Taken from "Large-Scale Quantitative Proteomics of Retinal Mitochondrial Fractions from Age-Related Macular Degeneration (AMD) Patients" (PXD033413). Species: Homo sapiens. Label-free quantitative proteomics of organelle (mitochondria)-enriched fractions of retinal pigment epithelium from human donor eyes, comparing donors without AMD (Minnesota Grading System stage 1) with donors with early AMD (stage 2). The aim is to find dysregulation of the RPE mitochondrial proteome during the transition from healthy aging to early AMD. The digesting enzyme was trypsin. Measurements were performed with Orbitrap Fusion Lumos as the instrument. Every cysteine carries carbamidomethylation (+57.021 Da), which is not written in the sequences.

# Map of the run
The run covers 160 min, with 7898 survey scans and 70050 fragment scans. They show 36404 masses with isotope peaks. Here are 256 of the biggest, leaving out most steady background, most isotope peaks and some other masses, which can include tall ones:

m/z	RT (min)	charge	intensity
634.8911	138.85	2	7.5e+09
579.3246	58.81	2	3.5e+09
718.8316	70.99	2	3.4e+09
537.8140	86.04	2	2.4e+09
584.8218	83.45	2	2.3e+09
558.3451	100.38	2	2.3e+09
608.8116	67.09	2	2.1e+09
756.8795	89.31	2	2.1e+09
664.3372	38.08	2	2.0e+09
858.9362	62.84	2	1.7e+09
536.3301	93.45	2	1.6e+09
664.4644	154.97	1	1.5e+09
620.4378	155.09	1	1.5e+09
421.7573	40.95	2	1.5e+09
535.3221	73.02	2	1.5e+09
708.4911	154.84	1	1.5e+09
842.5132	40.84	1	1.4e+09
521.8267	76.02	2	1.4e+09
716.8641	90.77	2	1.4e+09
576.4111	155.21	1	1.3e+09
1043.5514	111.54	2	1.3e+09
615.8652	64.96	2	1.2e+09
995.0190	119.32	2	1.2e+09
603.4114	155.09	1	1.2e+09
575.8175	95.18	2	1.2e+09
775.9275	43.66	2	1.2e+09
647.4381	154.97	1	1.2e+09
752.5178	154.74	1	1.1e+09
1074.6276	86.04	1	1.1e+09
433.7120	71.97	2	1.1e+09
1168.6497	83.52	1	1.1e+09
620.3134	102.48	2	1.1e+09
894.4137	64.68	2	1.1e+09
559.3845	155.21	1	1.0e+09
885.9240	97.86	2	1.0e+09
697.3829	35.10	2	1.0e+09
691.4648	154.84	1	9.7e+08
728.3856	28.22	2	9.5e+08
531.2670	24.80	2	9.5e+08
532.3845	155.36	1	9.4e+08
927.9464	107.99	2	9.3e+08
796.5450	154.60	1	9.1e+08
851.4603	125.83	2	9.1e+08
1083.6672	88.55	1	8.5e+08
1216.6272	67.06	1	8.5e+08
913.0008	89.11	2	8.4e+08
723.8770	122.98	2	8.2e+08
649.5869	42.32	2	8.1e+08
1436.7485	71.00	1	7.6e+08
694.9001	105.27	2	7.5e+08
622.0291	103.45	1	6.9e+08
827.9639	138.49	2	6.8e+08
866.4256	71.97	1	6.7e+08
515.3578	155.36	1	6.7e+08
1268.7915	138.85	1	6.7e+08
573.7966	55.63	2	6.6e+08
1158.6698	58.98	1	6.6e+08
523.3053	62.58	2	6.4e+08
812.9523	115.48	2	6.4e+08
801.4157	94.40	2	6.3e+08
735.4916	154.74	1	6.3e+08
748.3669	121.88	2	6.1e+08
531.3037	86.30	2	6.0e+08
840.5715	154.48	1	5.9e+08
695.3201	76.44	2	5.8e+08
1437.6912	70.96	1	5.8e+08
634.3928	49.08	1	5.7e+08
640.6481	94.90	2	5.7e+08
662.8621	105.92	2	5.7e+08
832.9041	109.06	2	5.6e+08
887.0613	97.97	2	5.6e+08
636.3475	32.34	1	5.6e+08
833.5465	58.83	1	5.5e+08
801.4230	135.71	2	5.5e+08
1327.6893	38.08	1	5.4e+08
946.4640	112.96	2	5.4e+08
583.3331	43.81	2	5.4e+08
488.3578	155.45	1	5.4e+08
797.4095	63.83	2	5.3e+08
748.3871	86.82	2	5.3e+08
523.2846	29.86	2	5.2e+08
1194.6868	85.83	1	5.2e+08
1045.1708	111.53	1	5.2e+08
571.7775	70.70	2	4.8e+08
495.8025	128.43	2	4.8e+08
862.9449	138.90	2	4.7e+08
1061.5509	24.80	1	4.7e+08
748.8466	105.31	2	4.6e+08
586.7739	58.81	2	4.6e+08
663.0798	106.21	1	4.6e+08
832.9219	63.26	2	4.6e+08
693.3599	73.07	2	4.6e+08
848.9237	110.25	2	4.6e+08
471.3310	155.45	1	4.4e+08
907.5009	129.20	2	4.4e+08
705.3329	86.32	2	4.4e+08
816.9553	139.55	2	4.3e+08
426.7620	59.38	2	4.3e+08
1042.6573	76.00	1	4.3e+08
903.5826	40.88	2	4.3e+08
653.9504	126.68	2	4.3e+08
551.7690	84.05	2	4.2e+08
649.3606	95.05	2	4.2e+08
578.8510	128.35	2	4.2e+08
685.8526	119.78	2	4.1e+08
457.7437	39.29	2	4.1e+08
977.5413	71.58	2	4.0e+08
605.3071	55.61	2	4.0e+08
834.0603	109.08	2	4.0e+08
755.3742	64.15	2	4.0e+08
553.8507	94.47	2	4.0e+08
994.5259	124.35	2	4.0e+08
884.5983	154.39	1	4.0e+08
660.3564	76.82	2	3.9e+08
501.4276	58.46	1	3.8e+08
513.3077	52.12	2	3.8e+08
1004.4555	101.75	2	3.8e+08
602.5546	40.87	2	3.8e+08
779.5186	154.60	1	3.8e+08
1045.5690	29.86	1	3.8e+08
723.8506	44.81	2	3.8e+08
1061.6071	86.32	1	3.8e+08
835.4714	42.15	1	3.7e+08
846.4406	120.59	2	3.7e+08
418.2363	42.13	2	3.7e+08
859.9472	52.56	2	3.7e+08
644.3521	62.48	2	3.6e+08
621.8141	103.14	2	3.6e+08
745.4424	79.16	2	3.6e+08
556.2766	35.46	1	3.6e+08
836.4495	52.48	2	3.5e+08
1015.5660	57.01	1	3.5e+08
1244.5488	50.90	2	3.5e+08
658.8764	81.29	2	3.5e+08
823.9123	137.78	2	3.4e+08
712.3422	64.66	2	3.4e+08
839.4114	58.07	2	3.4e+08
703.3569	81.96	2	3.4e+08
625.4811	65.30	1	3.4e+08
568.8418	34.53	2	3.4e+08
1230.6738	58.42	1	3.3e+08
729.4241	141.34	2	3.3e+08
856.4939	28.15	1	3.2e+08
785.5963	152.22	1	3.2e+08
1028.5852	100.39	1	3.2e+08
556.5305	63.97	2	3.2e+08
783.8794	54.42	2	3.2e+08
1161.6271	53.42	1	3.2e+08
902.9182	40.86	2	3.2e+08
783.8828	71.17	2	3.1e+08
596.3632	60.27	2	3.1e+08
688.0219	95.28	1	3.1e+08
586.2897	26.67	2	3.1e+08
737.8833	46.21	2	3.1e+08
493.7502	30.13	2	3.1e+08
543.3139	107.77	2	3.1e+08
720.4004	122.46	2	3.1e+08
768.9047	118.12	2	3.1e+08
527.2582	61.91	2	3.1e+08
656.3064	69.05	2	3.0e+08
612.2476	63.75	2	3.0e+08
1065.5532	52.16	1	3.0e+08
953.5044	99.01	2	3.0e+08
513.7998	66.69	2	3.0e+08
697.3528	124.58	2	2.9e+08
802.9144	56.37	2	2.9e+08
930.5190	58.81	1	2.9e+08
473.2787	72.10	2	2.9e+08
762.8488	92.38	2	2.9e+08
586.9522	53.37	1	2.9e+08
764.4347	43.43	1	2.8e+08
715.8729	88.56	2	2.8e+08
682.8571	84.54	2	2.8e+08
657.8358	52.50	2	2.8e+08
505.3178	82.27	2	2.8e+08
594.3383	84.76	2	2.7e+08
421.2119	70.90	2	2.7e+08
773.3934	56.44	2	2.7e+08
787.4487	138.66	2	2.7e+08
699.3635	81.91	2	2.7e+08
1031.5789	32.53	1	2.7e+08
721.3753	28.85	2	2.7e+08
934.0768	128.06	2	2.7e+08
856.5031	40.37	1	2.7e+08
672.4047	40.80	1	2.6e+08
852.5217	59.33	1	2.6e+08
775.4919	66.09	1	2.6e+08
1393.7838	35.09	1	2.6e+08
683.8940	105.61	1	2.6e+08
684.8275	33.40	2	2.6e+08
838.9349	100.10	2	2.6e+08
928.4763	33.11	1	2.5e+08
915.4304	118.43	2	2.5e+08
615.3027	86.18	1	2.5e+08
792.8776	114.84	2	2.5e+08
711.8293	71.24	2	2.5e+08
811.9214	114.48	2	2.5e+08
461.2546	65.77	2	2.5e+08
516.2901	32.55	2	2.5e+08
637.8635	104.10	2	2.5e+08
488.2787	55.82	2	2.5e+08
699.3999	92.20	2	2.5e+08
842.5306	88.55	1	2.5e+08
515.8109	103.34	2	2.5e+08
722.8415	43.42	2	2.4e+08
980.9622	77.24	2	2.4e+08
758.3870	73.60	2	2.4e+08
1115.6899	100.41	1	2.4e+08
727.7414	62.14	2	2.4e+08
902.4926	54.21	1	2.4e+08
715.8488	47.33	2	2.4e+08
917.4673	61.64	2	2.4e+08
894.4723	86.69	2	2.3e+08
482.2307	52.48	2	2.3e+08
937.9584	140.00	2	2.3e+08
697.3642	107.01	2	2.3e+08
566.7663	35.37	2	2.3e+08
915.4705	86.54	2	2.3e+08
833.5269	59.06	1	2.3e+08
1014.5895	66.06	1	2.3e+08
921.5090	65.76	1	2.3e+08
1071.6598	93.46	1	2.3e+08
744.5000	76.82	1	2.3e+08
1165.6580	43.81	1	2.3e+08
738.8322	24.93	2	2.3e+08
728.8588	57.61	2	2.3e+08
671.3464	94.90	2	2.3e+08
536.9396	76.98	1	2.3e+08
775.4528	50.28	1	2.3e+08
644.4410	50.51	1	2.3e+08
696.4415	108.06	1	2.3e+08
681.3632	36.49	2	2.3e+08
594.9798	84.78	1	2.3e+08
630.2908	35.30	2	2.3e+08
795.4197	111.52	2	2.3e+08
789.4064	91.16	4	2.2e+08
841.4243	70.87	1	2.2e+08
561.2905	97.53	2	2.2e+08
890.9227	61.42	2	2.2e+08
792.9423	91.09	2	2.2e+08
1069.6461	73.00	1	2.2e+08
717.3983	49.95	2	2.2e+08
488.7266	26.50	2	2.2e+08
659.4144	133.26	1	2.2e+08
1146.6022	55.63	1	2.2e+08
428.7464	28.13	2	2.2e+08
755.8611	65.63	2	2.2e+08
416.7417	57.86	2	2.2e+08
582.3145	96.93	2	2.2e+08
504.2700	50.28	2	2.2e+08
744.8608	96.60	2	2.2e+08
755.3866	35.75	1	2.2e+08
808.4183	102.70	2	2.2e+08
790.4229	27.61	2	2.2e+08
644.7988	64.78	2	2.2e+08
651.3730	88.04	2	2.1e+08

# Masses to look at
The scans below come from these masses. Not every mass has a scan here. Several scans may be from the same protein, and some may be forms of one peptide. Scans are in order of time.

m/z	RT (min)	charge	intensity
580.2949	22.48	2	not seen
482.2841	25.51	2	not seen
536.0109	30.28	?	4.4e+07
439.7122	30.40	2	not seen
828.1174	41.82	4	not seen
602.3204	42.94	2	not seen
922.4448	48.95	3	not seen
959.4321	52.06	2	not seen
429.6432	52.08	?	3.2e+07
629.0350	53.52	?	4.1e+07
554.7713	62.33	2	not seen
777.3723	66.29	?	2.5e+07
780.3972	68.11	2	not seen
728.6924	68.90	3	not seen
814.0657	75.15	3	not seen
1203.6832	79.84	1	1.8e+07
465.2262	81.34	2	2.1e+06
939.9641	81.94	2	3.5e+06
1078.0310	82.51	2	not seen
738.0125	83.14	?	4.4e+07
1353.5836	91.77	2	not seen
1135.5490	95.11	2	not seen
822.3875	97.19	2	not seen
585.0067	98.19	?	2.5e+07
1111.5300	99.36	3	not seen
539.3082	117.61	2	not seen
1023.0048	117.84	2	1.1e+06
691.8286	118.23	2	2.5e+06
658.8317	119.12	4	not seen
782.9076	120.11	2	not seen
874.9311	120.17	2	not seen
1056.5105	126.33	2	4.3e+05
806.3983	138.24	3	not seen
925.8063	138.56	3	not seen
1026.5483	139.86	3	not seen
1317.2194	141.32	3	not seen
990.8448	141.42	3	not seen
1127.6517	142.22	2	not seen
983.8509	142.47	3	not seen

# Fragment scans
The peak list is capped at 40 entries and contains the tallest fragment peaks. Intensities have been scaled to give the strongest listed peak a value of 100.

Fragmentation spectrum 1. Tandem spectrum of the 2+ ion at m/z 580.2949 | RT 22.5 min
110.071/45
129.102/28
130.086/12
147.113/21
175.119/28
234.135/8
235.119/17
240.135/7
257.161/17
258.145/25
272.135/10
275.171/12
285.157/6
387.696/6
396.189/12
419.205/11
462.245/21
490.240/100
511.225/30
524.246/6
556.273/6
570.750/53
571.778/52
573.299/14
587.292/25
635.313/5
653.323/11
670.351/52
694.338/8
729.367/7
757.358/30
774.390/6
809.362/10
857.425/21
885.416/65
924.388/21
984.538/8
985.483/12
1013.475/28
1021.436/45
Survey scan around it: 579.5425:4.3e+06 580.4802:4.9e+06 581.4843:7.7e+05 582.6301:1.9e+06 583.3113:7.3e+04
Identified fragments: 490.240 is b4, 885.416 is b8, 670.351 is y6, 571.778 is p-NH3^2+, 757.358 is b7, 129.102 is y1-H2O, 1013.475 is b9, 587.292 is b5, 258.145 is y2-NH3, 147.113 is y1, 857.425 is a8, 462.245 is a4, 257.161 is y2-H2O, 573.299 is y5, 275.171 is y2, 396.189 is int PP(+15.99)GQ, 985.483 is a9, 130.086 is y1-NH3, 653.323 is y6-NH3, 419.205 is b3, 272.135 is b2, 729.367 is a7, 556.273 is y5-NH3, 524.246 is int PP(+15.99)GQQ
First choice: RDFAPP(+15.99)GQQK
P(correct): 75%
Protein: Voltage-gated monoatomic cation channel TMEM109 (TMEM109, Q9BVC6), if the peptide is right

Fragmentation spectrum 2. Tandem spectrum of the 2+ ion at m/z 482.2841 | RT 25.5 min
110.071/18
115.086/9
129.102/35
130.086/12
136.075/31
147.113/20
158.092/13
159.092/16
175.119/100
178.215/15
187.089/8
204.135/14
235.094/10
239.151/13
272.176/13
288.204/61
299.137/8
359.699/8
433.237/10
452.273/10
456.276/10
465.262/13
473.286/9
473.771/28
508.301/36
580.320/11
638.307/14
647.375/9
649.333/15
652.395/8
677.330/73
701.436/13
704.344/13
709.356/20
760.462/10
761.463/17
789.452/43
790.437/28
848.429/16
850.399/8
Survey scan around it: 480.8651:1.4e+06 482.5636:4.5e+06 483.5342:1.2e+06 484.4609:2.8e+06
Identified fragments: 175.119 is y1, 789.452 is b6, 508.301 is y4, 473.771 is p-NH3^2+, 110.071 is immonium H, 761.463 is a6, 159.092 is immonium W, 272.176 is a2, 158.092 is y1-NH3, 456.276 is b3, 760.462 is y6-NH3, 647.375 is y5-NH3, 473.286 is p-H2O^2+, 652.395 is b5
First choice: WLRPVHR
P(correct): 85%
Protein: Lipid droplet-regulating VLDL assembly factor AUP1 (AUP1, Q9Y679)

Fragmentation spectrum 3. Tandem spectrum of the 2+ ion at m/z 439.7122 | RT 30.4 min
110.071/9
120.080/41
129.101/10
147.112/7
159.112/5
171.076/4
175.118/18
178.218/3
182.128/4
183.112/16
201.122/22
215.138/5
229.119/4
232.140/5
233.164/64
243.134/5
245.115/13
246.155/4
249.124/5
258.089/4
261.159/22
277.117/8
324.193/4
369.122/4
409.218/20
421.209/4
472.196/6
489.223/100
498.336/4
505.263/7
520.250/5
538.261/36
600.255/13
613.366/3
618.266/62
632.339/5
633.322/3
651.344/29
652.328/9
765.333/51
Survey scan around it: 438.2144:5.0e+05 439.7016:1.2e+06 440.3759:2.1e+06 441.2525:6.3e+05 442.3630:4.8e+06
Identified fragments: 489.223 is y4, 233.164 is a2, 618.266 is y5, 765.333 is y6, 120.080 is immonium F, 261.159 is b2, 175.118 is y1, 245.115 is y4^2+, 600.255 is y5-H2O, 277.117 is int FE, 472.196 is y4-NH3, 232.140 is y2, 249.124 is int FE-CO, 258.089 is int PC
First choice: IFEPCGR
P(correct): 99%
Protein: Retinal-specific phospholipid-transporting ATPase ABCA4 (ABCA4, P78363)

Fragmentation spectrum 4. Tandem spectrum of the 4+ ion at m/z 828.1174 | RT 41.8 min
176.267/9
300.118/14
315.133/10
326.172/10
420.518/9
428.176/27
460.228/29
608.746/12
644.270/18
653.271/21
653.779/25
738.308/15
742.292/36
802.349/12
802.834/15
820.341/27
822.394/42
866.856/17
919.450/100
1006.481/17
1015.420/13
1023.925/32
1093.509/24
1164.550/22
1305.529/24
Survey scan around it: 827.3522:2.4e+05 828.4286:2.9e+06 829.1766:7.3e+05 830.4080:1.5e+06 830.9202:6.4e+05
Identified fragments: 919.450 is y8, 822.394 is y7, 1023.925 is b19^2+, 460.228 is y8^2+, 820.341 is b7, 428.176 is int P(+15.99)GEQ, 653.779 is b12^2+ 13C, 1093.509 is y10, 1305.529 is b12, 1164.550 is y11, 653.271 is b12^2+, 644.270 is b12-H2O^2+, 1006.481 is y9, 866.856 is b16^2+, 802.834 is b15^2+, 738.308 is b14^2+, 300.118 is int P(+15.99)GE, 1015.420 is b19-NH3^2+, 608.746 is b11-H2O^2+
First choice: EFHHGPDPTDTAP(+15.99)GEQAQDVASSPPESSFQK
P(correct): 40%
Protein: Endoplasmic reticulum resident protein 44 (ERP44, Q9BS26), if the peptide is right

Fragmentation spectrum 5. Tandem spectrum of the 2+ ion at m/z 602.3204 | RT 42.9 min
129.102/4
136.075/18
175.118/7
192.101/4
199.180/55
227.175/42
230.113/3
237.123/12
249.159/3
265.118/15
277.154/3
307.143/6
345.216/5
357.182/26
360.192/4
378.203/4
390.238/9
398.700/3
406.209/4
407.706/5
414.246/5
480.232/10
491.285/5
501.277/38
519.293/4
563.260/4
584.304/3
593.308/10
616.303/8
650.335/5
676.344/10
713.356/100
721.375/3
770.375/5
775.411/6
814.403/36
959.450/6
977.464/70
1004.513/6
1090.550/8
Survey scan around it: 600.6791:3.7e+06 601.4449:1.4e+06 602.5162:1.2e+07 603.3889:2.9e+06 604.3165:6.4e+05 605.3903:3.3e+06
Identified fragments: 713.356 is y7, 977.464 is y9, 199.180 is a2, 227.175 is b2, 501.277 is y5, 814.403 is y8, 357.182 is y7^2+, 136.075 is immonium Y, 265.118 is int YT, 237.123 is int YT-CO, 480.232 is y9-H2O^2+, 390.238 is b3, 1090.550 is y10, 616.303 is y6, 175.118 is y1, 959.450 is y9-H2O, 414.246 is y4, 407.706 is y8^2+, 491.285 is b4, 360.192 is int LYT-H2O, 378.203 is int LYT, 277.154 is int LY, 398.700 is y8-H2O^2+, 249.159 is int LY-CO
First choice: ILYTPDSPAAR
P(correct): 99%
Protein: Retinal-specific phospholipid-transporting ATPase ABCA4 (ABCA4, P78363)

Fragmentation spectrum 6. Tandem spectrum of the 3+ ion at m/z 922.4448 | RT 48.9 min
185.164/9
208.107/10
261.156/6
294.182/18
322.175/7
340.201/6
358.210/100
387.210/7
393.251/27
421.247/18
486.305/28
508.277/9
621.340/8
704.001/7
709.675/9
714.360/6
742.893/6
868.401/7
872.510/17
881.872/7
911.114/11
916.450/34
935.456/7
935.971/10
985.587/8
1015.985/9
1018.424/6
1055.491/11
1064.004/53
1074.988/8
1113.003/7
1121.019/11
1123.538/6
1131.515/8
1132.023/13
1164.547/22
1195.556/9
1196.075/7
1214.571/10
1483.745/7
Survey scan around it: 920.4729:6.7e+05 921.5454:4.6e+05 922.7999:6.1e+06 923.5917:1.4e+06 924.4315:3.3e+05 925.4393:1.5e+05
Identified fragments: 358.210 is y4, 1064.004 is y20^2+, 916.450 is p-H2O^3+, 486.305 is y5, 1164.547 is y22^2+, 421.247 is b4-NH3, 872.510 is y8, 1132.023 is b21-NH3^2+, 1055.491 is y20-NH3^2+, 1121.019 is y21^2+, 208.107 is b2-H2O, 508.277 is b5-NH3, 1195.556 is b22-H2O^2+, 1074.988 is b20-H2O^2+, 621.340 is b6-H2O, 1131.515 is b21-H2O^2+, 985.587 is y9, 1483.745 is y14, 881.872 is b17-H2O^2+, 1196.075 is b22-NH3^2+, 322.175 is b3-NH3, 935.456 is y18^2+, 387.210 is int LCL, 261.156 is y3, 340.201 is y4-H2O, 1018.424 is b19-H2O^2+
First choice: QPIVSNPCGTNNGGCSHLCLIKPGGK
P(correct): 90%
Protein: Low-density lipoprotein receptor-related protein 2 (LRP2, P98164)

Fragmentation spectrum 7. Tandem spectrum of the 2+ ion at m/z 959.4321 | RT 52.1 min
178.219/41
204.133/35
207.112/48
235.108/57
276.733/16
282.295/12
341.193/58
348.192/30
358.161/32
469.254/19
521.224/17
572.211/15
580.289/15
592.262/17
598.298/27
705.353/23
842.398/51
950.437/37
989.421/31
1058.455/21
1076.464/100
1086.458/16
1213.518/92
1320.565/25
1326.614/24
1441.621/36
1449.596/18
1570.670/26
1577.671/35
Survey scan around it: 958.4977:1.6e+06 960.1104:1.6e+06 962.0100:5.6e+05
Identified fragments: 1076.464 is y9, 1213.518 is y10, 341.193 is y3, 235.108 is b2, 842.398 is b7, 207.112 is a2, 950.437 is p-H2O^2+, 1441.621 is y12, 1577.671 is b13, 204.133 is y2, 358.161 is int LED, 989.421 is y8, 348.192 is b3, 598.298 is y5, 1570.670 is y13, 1320.565 is b11, 1326.614 is y11, 705.353 is b6, 1058.455 is y9-H2O, 469.254 is y4, 1449.596 is b12, 592.262 is b5, 521.224 is int YLED, 580.289 is y5-H2O
First choice: AYLEDLHSEFDEQHGK
P(correct): 99%
Protein: Vesicle-trafficking protein SEC22b (SEC22B, O75396)

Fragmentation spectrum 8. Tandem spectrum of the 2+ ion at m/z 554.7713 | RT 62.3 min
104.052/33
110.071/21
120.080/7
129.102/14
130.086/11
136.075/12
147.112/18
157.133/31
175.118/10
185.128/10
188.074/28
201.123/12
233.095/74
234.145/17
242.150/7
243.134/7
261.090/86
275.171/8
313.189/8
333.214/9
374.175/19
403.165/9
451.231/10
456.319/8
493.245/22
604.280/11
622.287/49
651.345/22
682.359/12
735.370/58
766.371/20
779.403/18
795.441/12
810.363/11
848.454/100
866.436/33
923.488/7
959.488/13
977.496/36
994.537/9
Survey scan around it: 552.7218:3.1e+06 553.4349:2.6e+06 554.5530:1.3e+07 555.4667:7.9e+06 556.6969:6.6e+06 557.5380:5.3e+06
Identified fragments: 848.454 is y7, 261.090 is b2, 233.095 is a2, 735.370 is y6, 622.287 is y5, 977.496 is y8, 104.052 is immonium M, 493.245 is y4, 374.175 is b3, 147.112 is y1, 234.145 is y2, 129.102 is y1-H2O, 959.488 is y8-H2O, 604.280 is y5-H2O, 130.086 is y1-NH3, 333.214 is y3, 403.165 is int LEC, 243.134 is int EL
First choice: MELLECVSK
P(correct): 99%
Protein: Retinoschisin (RS1, O15537)

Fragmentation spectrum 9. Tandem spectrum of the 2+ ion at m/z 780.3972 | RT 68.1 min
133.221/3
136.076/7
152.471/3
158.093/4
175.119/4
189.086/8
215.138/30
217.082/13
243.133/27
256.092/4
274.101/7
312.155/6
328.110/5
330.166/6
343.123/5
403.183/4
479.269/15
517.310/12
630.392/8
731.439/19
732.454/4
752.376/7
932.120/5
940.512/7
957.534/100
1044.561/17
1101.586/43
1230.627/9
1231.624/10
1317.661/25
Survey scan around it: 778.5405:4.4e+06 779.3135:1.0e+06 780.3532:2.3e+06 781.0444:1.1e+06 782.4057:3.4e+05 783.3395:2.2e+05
Identified fragments: 957.534 is y8, 1101.586 is y10, 215.138 is a2, 243.133 is b2, 1317.661 is y12, 731.439 is y6, 1044.561 is y9, 479.269 is y8^2+, 217.082 is int ES, 517.310 is y4, 1231.624 is y11 13C, 1230.627 is y11, 630.392 is y5, 189.086 is int ES-CO, 940.512 is y8-NH3, 274.101 is int SEG, 312.155 is b3-H2O, 330.166 is b3, 256.092 is int SEG-H2O
First choice: LESEGSPETLTNLR(+14.02)
P(correct): 70%
Protein: Very-long-chain (3R)-3-hydroxyacyl-CoA dehydratase 3 (HACD3, Q9P035), if the peptide is right

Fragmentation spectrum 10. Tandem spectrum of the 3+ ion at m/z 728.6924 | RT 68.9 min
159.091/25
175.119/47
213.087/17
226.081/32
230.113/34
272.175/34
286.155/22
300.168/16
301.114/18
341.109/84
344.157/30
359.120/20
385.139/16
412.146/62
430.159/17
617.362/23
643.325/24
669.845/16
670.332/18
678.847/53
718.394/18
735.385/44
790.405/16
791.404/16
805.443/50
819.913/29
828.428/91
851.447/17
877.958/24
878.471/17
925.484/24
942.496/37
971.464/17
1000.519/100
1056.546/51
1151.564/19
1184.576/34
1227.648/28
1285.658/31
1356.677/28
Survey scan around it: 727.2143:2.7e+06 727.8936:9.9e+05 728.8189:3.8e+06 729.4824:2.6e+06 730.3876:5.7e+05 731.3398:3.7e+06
Identified fragments: 828.428 is y14^2+, 341.109 is b3-H2O, 412.146 is b4-H2O, 678.847 is y12^2+, 1056.546 is y9, 805.443 is y7, 175.119 is y1, 735.385 is y13^2+, 942.496 is y8, 272.175 is int WL-CO, 230.113 is int TQ, 226.081 is b2-H2O, 1285.658 is y11, 344.157 is int TQN, 819.913 is y14-NH3^2+, 1356.677 is y12, 159.091 is immonium W, 925.484 is y8-NH3, 877.958 is y15^2+, 643.325 is y11^2+, 617.362 is y5, 286.155 is y2-H2O, 359.120 is b3, 670.332 is y12-NH3^2+, 301.114 is int NDA, 430.159 is b4, 300.168 is int WL, 669.845 is y12-H2O^2+
First choice: ENDAVWLATQNHSTLVTER
P(correct): 99%
Protein: ARF GTPase-activating protein GIT1 (GIT1, Q9Y2X7)

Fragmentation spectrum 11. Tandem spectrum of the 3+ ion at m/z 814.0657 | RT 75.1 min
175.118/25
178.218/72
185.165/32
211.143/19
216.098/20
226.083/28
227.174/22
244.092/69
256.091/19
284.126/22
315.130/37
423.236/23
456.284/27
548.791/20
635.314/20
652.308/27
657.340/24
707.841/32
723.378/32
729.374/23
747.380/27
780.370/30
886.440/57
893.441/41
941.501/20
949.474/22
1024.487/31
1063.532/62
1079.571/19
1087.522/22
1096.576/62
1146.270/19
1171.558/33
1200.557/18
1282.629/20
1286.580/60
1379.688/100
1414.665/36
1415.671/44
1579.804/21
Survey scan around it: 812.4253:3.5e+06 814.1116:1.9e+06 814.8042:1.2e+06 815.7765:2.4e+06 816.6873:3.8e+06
Identified fragments: 1379.688 is y12, 244.092 is b2, 1063.532 is y19^2+, 1096.576 is y9, 886.440 is y7, 315.130 is b3, 723.378 is y6, 1024.487 is b19-H2O^2+, 226.083 is b2-H2O, 175.118 is y1, 284.126 is int PGE, 1579.804 is y14, 216.098 is a2, 548.791 is y9^2+, 1282.629 is y11, 211.143 is int IP
First choice: NEAPPNTHSIPGEPLYNYASIR
P(correct): 90%
Protein: EGF domain-specific O-linked N-acetylglucosamine transferase (EOGT, Q5NDL2)

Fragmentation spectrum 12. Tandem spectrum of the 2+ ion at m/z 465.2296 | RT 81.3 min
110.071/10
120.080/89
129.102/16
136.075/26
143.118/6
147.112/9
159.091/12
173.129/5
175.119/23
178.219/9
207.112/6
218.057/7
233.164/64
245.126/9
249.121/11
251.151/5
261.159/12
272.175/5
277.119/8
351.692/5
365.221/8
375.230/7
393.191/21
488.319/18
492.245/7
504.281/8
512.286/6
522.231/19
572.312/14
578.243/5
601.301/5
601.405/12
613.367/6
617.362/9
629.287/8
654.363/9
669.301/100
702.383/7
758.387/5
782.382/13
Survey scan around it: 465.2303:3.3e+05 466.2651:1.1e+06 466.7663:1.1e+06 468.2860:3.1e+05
Identified fragments: 669.301 is y5, 120.080 is immonium F, 233.164 is a2, 175.119 is y1, 393.191 is y3, 522.231 is y4, 782.382 is y6, 261.159 is b2, 249.121 is int FE-CO, 245.126 is y2-NH3, 277.119 is int FE
First choice: FLFEMSR
P(correct): 99%
Protein: Disheveled-associated activator of morphogenesis 1 (DAAM1, Q9Y4D1)

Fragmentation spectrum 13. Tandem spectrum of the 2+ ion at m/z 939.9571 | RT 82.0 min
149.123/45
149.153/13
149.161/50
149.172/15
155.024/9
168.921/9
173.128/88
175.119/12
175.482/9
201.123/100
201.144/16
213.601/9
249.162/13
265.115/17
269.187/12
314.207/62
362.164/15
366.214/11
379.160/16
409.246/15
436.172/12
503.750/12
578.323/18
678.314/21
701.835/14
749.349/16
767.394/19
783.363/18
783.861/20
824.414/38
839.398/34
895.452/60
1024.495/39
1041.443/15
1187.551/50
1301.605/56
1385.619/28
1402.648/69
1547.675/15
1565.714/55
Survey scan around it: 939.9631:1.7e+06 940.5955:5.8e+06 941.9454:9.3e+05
Identified fragments: 201.123 is b2, 173.128 is a2, 1402.648 is y12, 314.207 is b3, 895.452 is y8, 1301.605 is y11, 1565.714 is y13, 1187.551 is y10, 1024.495 is y9, 824.414 is y7, 1385.619 is y12-NH3, 783.861 is y13^2+ 13C, 767.394 is y6, 783.363 is y13^2+, 578.323 is b5, 379.160 is int YTN, 409.246 is y3, 701.835 is y12^2+, 503.750 is y9-H2O^2+
First choice: SLIYTNYEAGKDDYVK
P(correct): 99%
Protein: Glutathione S-transferase P (GSTP1, P09211)

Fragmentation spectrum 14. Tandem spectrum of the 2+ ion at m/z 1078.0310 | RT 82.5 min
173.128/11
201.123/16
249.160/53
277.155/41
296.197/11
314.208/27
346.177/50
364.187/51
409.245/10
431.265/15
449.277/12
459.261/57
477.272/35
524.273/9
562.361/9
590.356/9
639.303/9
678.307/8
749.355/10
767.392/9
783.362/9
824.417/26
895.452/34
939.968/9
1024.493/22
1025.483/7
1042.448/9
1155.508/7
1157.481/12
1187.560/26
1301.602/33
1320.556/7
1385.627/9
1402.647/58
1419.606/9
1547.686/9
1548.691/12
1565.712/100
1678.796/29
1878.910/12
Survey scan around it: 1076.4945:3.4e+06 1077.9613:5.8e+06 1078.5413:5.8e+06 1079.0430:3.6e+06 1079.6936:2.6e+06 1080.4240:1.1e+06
Relative to scan 13, the neutral mass is about 276.15 Da heavier. The peaks in common include that scan's y7, y8, y9, y10, y11, y12, y13 and y13^2+. Moved by the same mass: that scan's b2 to 477.272 (b4 here), b3 to 590.356 (b5 here).
Identified fragments: 1565.712 is y13, 1402.647 is y12, 459.261 is b4-H2O, 249.160 is a2, 364.187 is b3, 346.177 is b3-H2O, 277.155 is b2, 477.272 is b4, 895.452 is y8, 1301.602 is y11, 1678.796 is y14, 314.208 is int ISL, 1187.560 is y10, 824.417 is y7, 1024.493 is y9, 201.123 is int IS, 449.277 is a4, 1878.910 is y16, 1548.691 is y13-NH3, 173.128 is int IS-CO, 296.197 is int ISL-H2O, 409.245 is y3, 639.303 is y5, 939.968 is y16^2+, 524.273 is y4, 562.361 is a5, 590.356 is b5, 783.362 is y13^2+, 767.392 is y6, 1385.627 is y12-NH3
First choice: YISLIYTNYEAGKDDYVK
P(correct): 99%
Protein: Glutathione S-transferase P (GSTP1, P09211)

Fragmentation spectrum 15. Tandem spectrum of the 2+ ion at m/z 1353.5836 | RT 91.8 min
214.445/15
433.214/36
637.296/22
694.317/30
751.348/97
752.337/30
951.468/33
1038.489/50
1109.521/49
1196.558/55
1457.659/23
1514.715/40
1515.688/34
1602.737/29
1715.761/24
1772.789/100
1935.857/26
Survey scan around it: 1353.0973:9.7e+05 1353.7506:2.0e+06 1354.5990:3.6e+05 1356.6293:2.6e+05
Identified fragments: none
First choice: no reliable match
Seems to contain ions of: GGGGSFGYSYGGGSGGGFSASSLGGGFGGGSR (2+, m/z 1353.08): 433.214 is y5, 751.348 is y9, 951.468 is y11, 1038.489 is y12, 1196.558 is y14, 1772.789 is y22, 1935.857 is y23

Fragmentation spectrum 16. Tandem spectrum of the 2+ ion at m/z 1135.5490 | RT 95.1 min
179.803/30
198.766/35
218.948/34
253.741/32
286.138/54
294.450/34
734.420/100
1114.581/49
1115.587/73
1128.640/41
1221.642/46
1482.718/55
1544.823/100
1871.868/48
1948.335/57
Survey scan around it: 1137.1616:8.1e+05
Identified fragments: 734.420 is y6, 1482.718 is y13, 286.138 is b3, 1871.868 is y18, 1221.642 is y11
First choice: DVALSSGSACTSASLEPSYVLR
P(correct): 60%
Protein: Cysteine desulfurase (NFS1, Q9Y697), if the peptide is right

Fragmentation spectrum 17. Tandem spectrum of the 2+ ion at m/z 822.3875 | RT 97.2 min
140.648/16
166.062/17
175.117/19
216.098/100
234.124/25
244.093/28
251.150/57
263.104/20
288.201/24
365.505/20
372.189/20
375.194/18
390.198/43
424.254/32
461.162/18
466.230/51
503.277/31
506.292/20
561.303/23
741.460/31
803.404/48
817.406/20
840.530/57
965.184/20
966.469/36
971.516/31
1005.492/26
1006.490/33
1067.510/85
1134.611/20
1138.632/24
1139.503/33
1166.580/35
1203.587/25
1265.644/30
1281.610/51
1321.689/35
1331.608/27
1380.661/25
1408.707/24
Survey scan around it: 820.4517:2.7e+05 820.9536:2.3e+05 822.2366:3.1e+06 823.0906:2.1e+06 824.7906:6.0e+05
Identified fragments: 216.098 is b2, 1067.510 is y8, 1281.610 is y10, 803.404 is y6, 390.198 is y3, 966.469 is y7, 1166.580 is y9, 503.277 is y4, 372.189 is y3-H2O, 461.162 is b4-NH3
First choice: TNFDVTYNWIQDK
P(correct): 99%
Protein: Endoplasmic reticulum resident protein 44 (ERP44, Q9BS26)

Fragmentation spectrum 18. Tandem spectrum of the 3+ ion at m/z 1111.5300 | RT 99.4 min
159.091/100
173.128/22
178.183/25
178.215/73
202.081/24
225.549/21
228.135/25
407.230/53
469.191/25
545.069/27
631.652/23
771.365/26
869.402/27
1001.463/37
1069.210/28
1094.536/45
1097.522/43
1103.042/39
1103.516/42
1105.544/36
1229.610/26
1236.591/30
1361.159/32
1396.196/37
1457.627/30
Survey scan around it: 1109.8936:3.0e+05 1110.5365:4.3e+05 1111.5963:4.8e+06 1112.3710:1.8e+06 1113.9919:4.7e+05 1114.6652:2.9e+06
Identified fragments: none
First choice: unknown

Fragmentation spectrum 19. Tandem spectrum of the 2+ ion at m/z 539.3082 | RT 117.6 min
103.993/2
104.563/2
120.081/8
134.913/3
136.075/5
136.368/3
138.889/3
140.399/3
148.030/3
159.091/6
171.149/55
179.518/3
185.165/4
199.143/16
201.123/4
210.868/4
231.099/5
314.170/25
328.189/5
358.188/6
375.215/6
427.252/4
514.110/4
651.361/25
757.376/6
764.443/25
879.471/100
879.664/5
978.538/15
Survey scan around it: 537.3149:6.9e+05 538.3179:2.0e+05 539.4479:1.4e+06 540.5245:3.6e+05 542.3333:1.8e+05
Identified fragments: 879.471 is y8, 171.149 is a2, 199.143 is b2, 978.538 is y9, 120.081 is immonium F
First choice: VVNGAFMVLK
P(correct): 60%
Protein: DDB1- and CUL4-associated factor 5 (DCAF5, Q96JK2), if the peptide is right

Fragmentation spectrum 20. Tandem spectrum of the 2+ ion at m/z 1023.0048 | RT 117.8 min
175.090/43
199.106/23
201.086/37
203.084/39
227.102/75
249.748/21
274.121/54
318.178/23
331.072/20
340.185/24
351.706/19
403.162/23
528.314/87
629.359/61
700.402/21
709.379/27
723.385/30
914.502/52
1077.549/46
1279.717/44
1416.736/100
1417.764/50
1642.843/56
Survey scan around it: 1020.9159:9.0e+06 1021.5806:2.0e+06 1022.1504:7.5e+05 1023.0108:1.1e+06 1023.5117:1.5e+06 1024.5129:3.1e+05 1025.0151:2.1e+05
Identified fragments: 1416.736 is y12, 528.314 is y5, 227.102 is int EP, 629.359 is y6, 1642.843 is y14, 274.121 is b3, 914.502 is y8, 175.090 is a2, 203.084 is b2, 201.086 is int AE, 340.185 is int PEI, 199.106 is int TP, 318.178 is y3, 403.162 is b4
First choice: AMAEPEPEIYWVTPIGNK
P(correct): 90%
Protein: Leucine-rich repeat neuronal protein 1 (LRRN1, Q6UXK5)

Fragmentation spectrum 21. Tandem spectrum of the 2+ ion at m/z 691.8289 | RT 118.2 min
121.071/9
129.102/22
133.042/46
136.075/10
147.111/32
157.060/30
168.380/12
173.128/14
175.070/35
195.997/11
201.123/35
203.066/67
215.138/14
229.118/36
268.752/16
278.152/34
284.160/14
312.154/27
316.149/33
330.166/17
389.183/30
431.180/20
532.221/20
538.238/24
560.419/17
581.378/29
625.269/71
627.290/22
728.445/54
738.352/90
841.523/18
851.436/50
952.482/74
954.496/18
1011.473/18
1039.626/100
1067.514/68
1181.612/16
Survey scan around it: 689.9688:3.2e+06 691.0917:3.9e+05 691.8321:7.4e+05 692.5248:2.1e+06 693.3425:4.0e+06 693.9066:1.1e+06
Identified fragments: 738.352 is y6, 952.482 is y8, 625.269 is y5, 1067.514 is y9, 203.066 is b2, 851.436 is y7, 229.118 is int DL, 201.123 is int LS, 175.070 is a2, 278.152 is y2, 316.149 is b3, 147.111 is y1, 389.183 is y3-H2O, 312.154 is int LDT-H2O, 538.238 is y4, 627.290 is b6-H2O, 129.102 is y1-H2O, 532.221 is b5, 431.180 is b4, 330.166 is int LDT, 215.138 is int TL, 173.128 is int LS-CO
First choice: SDLDTLLSMEMK
P(correct): 99%
Protein: Engulfment and cell motility protein 2 (ELMO2, Q96JJ3)

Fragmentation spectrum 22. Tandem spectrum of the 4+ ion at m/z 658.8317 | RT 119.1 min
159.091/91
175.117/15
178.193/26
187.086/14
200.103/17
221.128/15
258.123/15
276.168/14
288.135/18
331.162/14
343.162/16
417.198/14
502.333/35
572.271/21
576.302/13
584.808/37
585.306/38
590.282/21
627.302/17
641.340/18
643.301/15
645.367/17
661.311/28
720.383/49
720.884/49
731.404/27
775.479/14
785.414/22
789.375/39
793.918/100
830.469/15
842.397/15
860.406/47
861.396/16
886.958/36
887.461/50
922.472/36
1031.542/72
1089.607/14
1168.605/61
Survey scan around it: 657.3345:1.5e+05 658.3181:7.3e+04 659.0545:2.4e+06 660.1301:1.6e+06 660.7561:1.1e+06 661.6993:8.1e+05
Identified fragments: 793.918 is y14^2+, 159.091 is immonium W, 1031.542 is y9, 1168.605 is y10, 887.461 is y15^2+ 13C, 720.884 is y13^2+ 13C, 720.383 is y13^2+, 860.406 is b9, 789.375 is b8, 585.306 is y10^2+ 13C, 584.808 is y10^2+, 922.472 is y16^2+, 886.958 is y15^2+, 502.333 is y4, 661.311 is b7, 731.404 is y6, 785.414 is y14-NH3^2+, 590.282 is b6, 572.271 is b6-H2O, 641.340 is y11^2+, 200.103 is int AQ, 343.162 is int NDL, 258.123 is int AW, 643.301 is b7-H2O, 830.469 is y7, 175.117 is y1, 842.397 is b9-H2O, 331.162 is b3, 276.168 is y2, 576.302 is y10-NH3^2+
First choice: SKDSATAQAWFSAIHSNVNDLLTR
P(correct): 99%
Protein: Beta-1-syntrophin (SNTB1, Q13884)

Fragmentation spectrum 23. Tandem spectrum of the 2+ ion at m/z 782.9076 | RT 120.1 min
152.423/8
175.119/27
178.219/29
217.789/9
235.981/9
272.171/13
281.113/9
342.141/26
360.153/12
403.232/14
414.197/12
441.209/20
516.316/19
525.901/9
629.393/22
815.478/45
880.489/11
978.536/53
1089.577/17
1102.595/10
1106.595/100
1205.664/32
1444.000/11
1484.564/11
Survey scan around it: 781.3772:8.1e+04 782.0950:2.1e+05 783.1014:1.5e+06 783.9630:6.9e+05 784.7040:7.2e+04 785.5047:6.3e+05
Identified fragments: 1106.595 is y8, 978.536 is y7, 815.478 is y6, 1205.664 is y9, 175.119 is y1, 342.141 is b4-H2O, 629.393 is y5, 441.209 is b5-H2O, 516.316 is y4, 1089.577 is y8-NH3, 403.232 is y3, 360.153 is b4
First choice: SGNTVQYWLLLDR
P(correct): 99%
Protein: Disheveled-associated activator of morphogenesis 1 (DAAM1, Q9Y4D1)

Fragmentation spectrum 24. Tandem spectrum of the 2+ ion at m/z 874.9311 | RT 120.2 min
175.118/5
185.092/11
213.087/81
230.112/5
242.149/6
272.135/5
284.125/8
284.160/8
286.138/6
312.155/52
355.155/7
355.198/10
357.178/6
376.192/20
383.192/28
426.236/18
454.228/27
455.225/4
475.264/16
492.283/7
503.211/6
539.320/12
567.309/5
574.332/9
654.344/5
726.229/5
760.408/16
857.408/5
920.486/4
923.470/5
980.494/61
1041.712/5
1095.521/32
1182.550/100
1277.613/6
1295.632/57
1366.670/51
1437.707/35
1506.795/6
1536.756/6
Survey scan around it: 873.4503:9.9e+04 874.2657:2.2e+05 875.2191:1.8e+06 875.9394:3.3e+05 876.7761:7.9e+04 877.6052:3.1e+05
Identified fragments: 1182.550 is y10, 213.087 is b2, 980.494 is y8, 1295.632 is y11, 312.155 is b3, 1366.670 is y12, 1437.707 is y13, 1095.521 is y9, 383.192 is b4, 454.228 is b5, 376.192 is y3, 426.236 is a5, 475.264 is y4, 760.408 is y6, 539.320 is a6, 185.092 is a2, 355.198 is a4, 574.332 is y5, 284.160 is a3, 357.178 is int DVAA, 286.138 is int DVA, 242.149 is int VAA, 1277.613 is y11-H2O, 654.344 is b7, 272.135 is y2-NH3, 567.309 is b6, 175.118 is y1, 923.470 is y7
First choice: PDVAALSDGYWVVSNR
P(correct): 99%
Protein: Tripeptidyl-peptidase 1 (TPP1, O14773)

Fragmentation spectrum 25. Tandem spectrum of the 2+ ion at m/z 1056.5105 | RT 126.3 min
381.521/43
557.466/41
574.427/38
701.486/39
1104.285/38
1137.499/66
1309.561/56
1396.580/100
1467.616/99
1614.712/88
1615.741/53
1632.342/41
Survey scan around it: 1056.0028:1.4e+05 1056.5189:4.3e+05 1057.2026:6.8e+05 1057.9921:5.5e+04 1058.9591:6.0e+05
Identified fragments: 1396.580 is y14, 1467.616 is y15, 1137.499 is y11, 1309.561 is y13
First choice: GLTLLFASGDSGAGCWSVSGR(+14.02)
P(correct): 35%
Protein: Tripeptidyl-peptidase 1 (TPP1, O14773), if the peptide is right

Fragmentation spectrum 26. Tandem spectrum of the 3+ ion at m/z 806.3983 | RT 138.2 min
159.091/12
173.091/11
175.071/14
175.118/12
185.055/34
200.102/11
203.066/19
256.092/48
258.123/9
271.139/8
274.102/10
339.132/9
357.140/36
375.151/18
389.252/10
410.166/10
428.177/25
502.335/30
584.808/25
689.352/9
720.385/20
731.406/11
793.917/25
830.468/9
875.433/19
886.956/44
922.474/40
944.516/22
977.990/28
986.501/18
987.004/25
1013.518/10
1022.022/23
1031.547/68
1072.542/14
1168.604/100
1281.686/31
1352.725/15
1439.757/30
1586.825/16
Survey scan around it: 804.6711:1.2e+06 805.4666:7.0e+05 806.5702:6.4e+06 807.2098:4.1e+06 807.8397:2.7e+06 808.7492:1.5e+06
Relative to scan 22, this peptide measures about 215.12 Da lighter. The peaks in common include scan 22's y7, y9, y10, y10^2+, y13^2+, y14^2+, y15^2+ and y16^2+. Moved by the same mass: that scan's b6 to 375.151 (b4 here).
Identified fragments: 1168.604 is y10, 1031.547 is y9, 256.092 is b3-H2O, 886.956 is y15^2+, 922.474 is y16^2+, 357.140 is b4-H2O, 185.055 is b2-H2O, 1281.686 is y11, 1439.757 is y13, 502.335 is y4, 977.990 is y17-NH3^2+, 793.917 is y14^2+, 584.808 is y10^2+, 987.004 is y17^2+ 13C, 428.177 is b5-H2O, 1022.022 is y18^2+, 944.516 is y8, 720.385 is y13^2+, 203.066 is b2, 375.151 is b4, 986.501 is y17^2+, 1586.825 is y14, 1352.725 is y12, 175.071 is a2, 1072.542 is y19^2+, 159.091 is immonium W, 175.118 is y1, 731.406 is y6, 173.091 is int AT, 200.102 is int AQ, 274.102 is b3, 389.252 is y3, 830.468 is y7, 258.123 is int AW, 271.139 is int AQA
First choice: DSATAQAWFSAIHSNVNDLLTR
P(correct): 99%
Protein: Beta-1-syntrophin (SNTB1, Q13884)

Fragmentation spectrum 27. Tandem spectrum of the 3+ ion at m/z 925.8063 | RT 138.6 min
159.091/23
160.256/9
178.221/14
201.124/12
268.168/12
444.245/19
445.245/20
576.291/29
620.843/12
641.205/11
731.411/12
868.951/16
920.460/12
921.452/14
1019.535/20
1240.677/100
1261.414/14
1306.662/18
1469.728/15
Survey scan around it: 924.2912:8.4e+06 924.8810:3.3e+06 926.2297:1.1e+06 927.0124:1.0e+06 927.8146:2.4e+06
Identified fragments: 1019.535 is y9, 1306.662 is y12, 1469.728 is b13, 920.460 is y8
First choice: VPTLLQHLASM(+15.99)DFSTVVSEEDLVTK
P(correct): 60%
Protein: Retinol-binding protein 3 (RBP3, P10745), if the peptide is right

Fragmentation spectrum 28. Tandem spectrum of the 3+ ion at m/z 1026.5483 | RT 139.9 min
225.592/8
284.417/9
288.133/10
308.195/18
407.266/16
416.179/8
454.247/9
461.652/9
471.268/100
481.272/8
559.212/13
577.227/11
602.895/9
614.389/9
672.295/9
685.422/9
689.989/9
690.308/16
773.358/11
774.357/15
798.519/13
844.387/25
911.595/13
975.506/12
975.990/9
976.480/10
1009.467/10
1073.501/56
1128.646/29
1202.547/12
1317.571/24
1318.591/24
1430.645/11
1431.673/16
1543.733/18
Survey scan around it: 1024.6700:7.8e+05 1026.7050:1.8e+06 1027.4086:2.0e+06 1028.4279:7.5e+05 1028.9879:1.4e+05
Identified fragments: 471.268 is y4, 1073.501 is y10, 1128.646 is b11, 1317.571 is y12, 308.195 is int PPL, 1543.733 is y14, 407.266 is int PPLV, 774.357 is y7, 911.595 is b9, 798.519 is b8, 975.506 is y18^2+, 1202.547 is y11, 1430.645 is y13, 614.389 is b6, 454.247 is y4-NH3, 685.422 is b7
First choice: KLSTAIALIGCPPLVLLDEPTTGMDPQAR
P(correct): 90%
Protein: Retinal-specific phospholipid-transporting ATPase ABCA4 (ABCA4, P78363)

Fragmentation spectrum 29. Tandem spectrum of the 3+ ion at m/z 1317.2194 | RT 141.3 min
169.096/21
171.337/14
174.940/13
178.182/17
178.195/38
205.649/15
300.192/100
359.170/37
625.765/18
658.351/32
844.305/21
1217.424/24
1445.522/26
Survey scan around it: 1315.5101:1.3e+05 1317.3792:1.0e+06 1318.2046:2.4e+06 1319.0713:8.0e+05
Identified fragments: 300.192 is y3, 359.170 is int PNF, 658.351 is y6, 1445.522 is b12, 1217.424 is b10, 844.305 is b7, 169.096 is int PA
First choice: GCHESCLDEEVEGQGFCSGPGWDPVTGWGTPNFPAL
P(correct): 60%
Protein: Tripeptidyl-peptidase 1 (TPP1, O14773), if the peptide is right

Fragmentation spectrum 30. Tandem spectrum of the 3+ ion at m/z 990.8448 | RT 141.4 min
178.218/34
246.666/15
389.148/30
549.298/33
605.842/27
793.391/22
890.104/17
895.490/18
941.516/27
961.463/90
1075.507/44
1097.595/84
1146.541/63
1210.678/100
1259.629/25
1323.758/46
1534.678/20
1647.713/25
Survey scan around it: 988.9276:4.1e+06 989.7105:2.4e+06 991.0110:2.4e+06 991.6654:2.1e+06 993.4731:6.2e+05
Identified fragments: 1210.678 is b12, 961.463 is y9, 1097.595 is b11, 1146.541 is y11, 1323.758 is b13, 1075.507 is y10, 549.298 is b11^2+, 389.148 is int ICD, 605.842 is b12^2+, 941.516 is b9, 1259.629 is y12, 1534.678 is y14
First choice: LGRPTLSSEVGIIICDIANPASLDEMAK
P(correct): 90%
Protein: Saccharopine dehydrogenase-like oxidoreductase (SCCPDH, Q8NBX0)

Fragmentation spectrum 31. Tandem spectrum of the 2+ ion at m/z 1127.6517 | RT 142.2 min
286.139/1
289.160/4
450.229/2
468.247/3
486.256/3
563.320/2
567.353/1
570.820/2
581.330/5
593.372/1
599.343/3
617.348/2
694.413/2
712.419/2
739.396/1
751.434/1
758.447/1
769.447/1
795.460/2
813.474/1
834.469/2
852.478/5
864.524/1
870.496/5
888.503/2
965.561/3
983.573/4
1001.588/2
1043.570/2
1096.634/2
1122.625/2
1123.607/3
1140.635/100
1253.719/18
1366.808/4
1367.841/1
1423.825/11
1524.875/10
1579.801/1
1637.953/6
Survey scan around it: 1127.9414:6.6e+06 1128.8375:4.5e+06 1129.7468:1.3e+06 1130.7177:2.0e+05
Identified fragments: 1140.635 is y12, 1253.719 is y13, 1423.825 is y15, 1524.875 is y16, 1637.953 is y17, 870.496 is b9-H2O, 983.573 is b10-H2O, 289.160 is y3, 1366.808 is y14, 599.343 is b6-H2O, 1123.607 is y12-NH3, 486.256 is b5-H2O, 1043.570 is y11, 1122.625 is y12-H2O, 1001.588 is b10, 888.503 is b9, 617.348 is b6, 570.820 is y12^2+, 712.419 is y15^2+, 286.139 is b3-H2O, 758.447 is y8, 813.474 is b8-H2O
First choice: TTTLSILTGLLPPTSGTVLVGGR
P(correct): 90%
Protein: Retinal-specific phospholipid-transporting ATPase ABCA4 (ABCA4, P78363)

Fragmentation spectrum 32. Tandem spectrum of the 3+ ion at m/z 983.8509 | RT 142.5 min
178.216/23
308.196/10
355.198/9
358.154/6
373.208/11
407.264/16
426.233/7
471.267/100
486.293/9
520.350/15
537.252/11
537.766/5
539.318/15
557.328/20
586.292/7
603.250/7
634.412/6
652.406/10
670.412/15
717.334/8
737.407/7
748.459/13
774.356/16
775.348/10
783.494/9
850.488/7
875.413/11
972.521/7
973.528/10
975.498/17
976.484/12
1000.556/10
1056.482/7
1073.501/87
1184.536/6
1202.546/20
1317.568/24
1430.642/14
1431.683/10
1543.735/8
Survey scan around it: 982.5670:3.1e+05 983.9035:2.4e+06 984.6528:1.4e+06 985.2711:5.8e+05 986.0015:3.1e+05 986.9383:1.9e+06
Against scan 28, this peptide measures about 128.09 Da lighter. Shared peaks include that scan's y4, y7, y10, y11, y12, y13, y14 and y18^2+. Shifted by that mass: scan 28's b6 to 486.293 (b5 here), b7 to 557.328 (b6 here), b8 to 670.412 (b7 here), b9 to 783.494 (b8 here), b11 to 1000.556 (b10 here).
Identified fragments: 471.267 is y4, 1073.501 is y10, 1317.568 is y12, 557.328 is b6, 1202.546 is y11, 975.498 is y18^2+, 407.264 is int PPLV, 774.356 is y7, 520.350 is int PPLVL, 670.412 is b7, 539.318 is b6-H2O, 1430.642 is y13, 875.413 is y8, 373.208 is b4, 537.252 is y10^2+, 1000.556 is b10, 652.406 is b7-H2O, 308.196 is int PPL, 783.494 is b8, 355.198 is b4-H2O, 486.293 is b5, 717.334 is y6, 1543.735 is y14, 586.292 is y5, 1056.482 is y10-NH3, 1184.536 is y11-H2O
First choice: LSTAIALIGCPPLVLLDEPTTGMDPQAR
P(correct): 99%
Protein: Retinal-specific phospholipid-transporting ATPase ABCA4 (ABCA4, P78363)

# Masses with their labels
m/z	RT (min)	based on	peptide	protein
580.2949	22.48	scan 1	RDFAPP(+15.99)GQQK (uncertain)	TMEM109, if the peptide is right
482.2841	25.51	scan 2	WLRPVHR	AUP1
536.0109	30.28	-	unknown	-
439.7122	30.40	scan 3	IFEPCGR	ABCA4
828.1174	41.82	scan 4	EFHHGPDPTDTAP(+15.99)GEQAQDVASSPPESSFQK (only a guess)	ERP44, if the peptide is right
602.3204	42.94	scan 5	ILYTPDSPAAR	ABCA4
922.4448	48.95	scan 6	QPIVSNPCGTNNGGCSHLCLIKPGGK	LRP2
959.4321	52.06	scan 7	AYLEDLHSEFDEQHGK	SEC22B
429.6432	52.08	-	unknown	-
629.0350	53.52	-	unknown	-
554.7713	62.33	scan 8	MELLECVSK	RS1
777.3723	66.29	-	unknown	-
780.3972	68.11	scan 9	LESEGSPETLTNLR(+14.02) (uncertain)	HACD3, if the peptide is right
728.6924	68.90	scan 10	ENDAVWLATQNHSTLVTER	GIT1
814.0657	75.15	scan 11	NEAPPNTHSIPGEPLYNYASIR	EOGT
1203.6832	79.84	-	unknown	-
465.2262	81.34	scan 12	FLFEMSR	DAAM1
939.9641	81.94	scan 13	SLIYTNYEAGKDDYVK	GSTP1
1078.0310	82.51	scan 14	YISLIYTNYEAGKDDYVK	GSTP1
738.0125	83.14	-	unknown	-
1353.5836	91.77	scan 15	unknown	-
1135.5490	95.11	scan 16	DVALSSGSACTSASLEPSYVLR (uncertain)	NFS1, if the peptide is right
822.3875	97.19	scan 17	TNFDVTYNWIQDK	ERP44
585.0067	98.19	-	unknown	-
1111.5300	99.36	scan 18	unknown	-
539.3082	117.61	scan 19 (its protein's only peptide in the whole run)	VVNGAFMVLK (uncertain)	DCAF5, if the peptide is right (rests on one peptide)
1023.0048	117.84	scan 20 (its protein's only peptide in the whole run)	AMAEPEPEIYWVTPIGNK	LRRN1 (rests on one peptide)
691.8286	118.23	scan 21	SDLDTLLSMEMK	ELMO2
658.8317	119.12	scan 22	SKDSATAQAWFSAIHSNVNDLLTR	SNTB1
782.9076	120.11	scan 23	SGNTVQYWLLLDR	DAAM1
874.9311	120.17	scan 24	PDVAALSDGYWVVSNR	TPP1
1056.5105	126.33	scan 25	GLTLLFASGDSGAGCWSVSGR(+14.02) (only a guess)	TPP1, if the peptide is right
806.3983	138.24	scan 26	DSATAQAWFSAIHSNVNDLLTR	SNTB1
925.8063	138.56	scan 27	VPTLLQHLASM(+15.99)DFSTVVSEEDLVTK (uncertain)	RBP3, if the peptide is right
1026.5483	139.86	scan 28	KLSTAIALIGCPPLVLLDEPTTGMDPQAR	ABCA4
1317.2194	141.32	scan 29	GCHESCLDEEVEGQGFCSGPGWDPVTGWGTPNFPAL (uncertain)	TPP1, if the peptide is right
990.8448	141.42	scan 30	LGRPTLSSEVGIIICDIANPASLDEMAK	SCCPDH
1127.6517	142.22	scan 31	TTTLSILTGLLPPTSGTVLVGGR	ABCA4
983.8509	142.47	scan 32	LSTAIALIGCPPLVLLDEPTTGMDPQAR	ABCA4

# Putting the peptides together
- Scans 3, 5, 28, 31 and 32: 5 peptides of Retinal-specific phospholipid-transporting ATPase ABCA4 (ABCA4, P78363). These scans cover residues 398-408, 937-943, 970-992 and 2078-2106 of its 2273 residues.
- Scans 12 and 23: 2 peptides of Disheveled-associated activator of morphogenesis 1 (DAAM1, Q9Y4D1). These scans cover residues 395-407 and 760-766 of its 1078 residues.
- Scans 13 and 14: 2 peptides of Glutathione S-transferase P (GSTP1, P09211). These scans cover residues 104-121 of its 210 residues.
- Scans 22 and 26: 2 peptides of Beta-1-syntrophin (SNTB1, Q13884). These scans cover residues 280-303 of its 538 residues.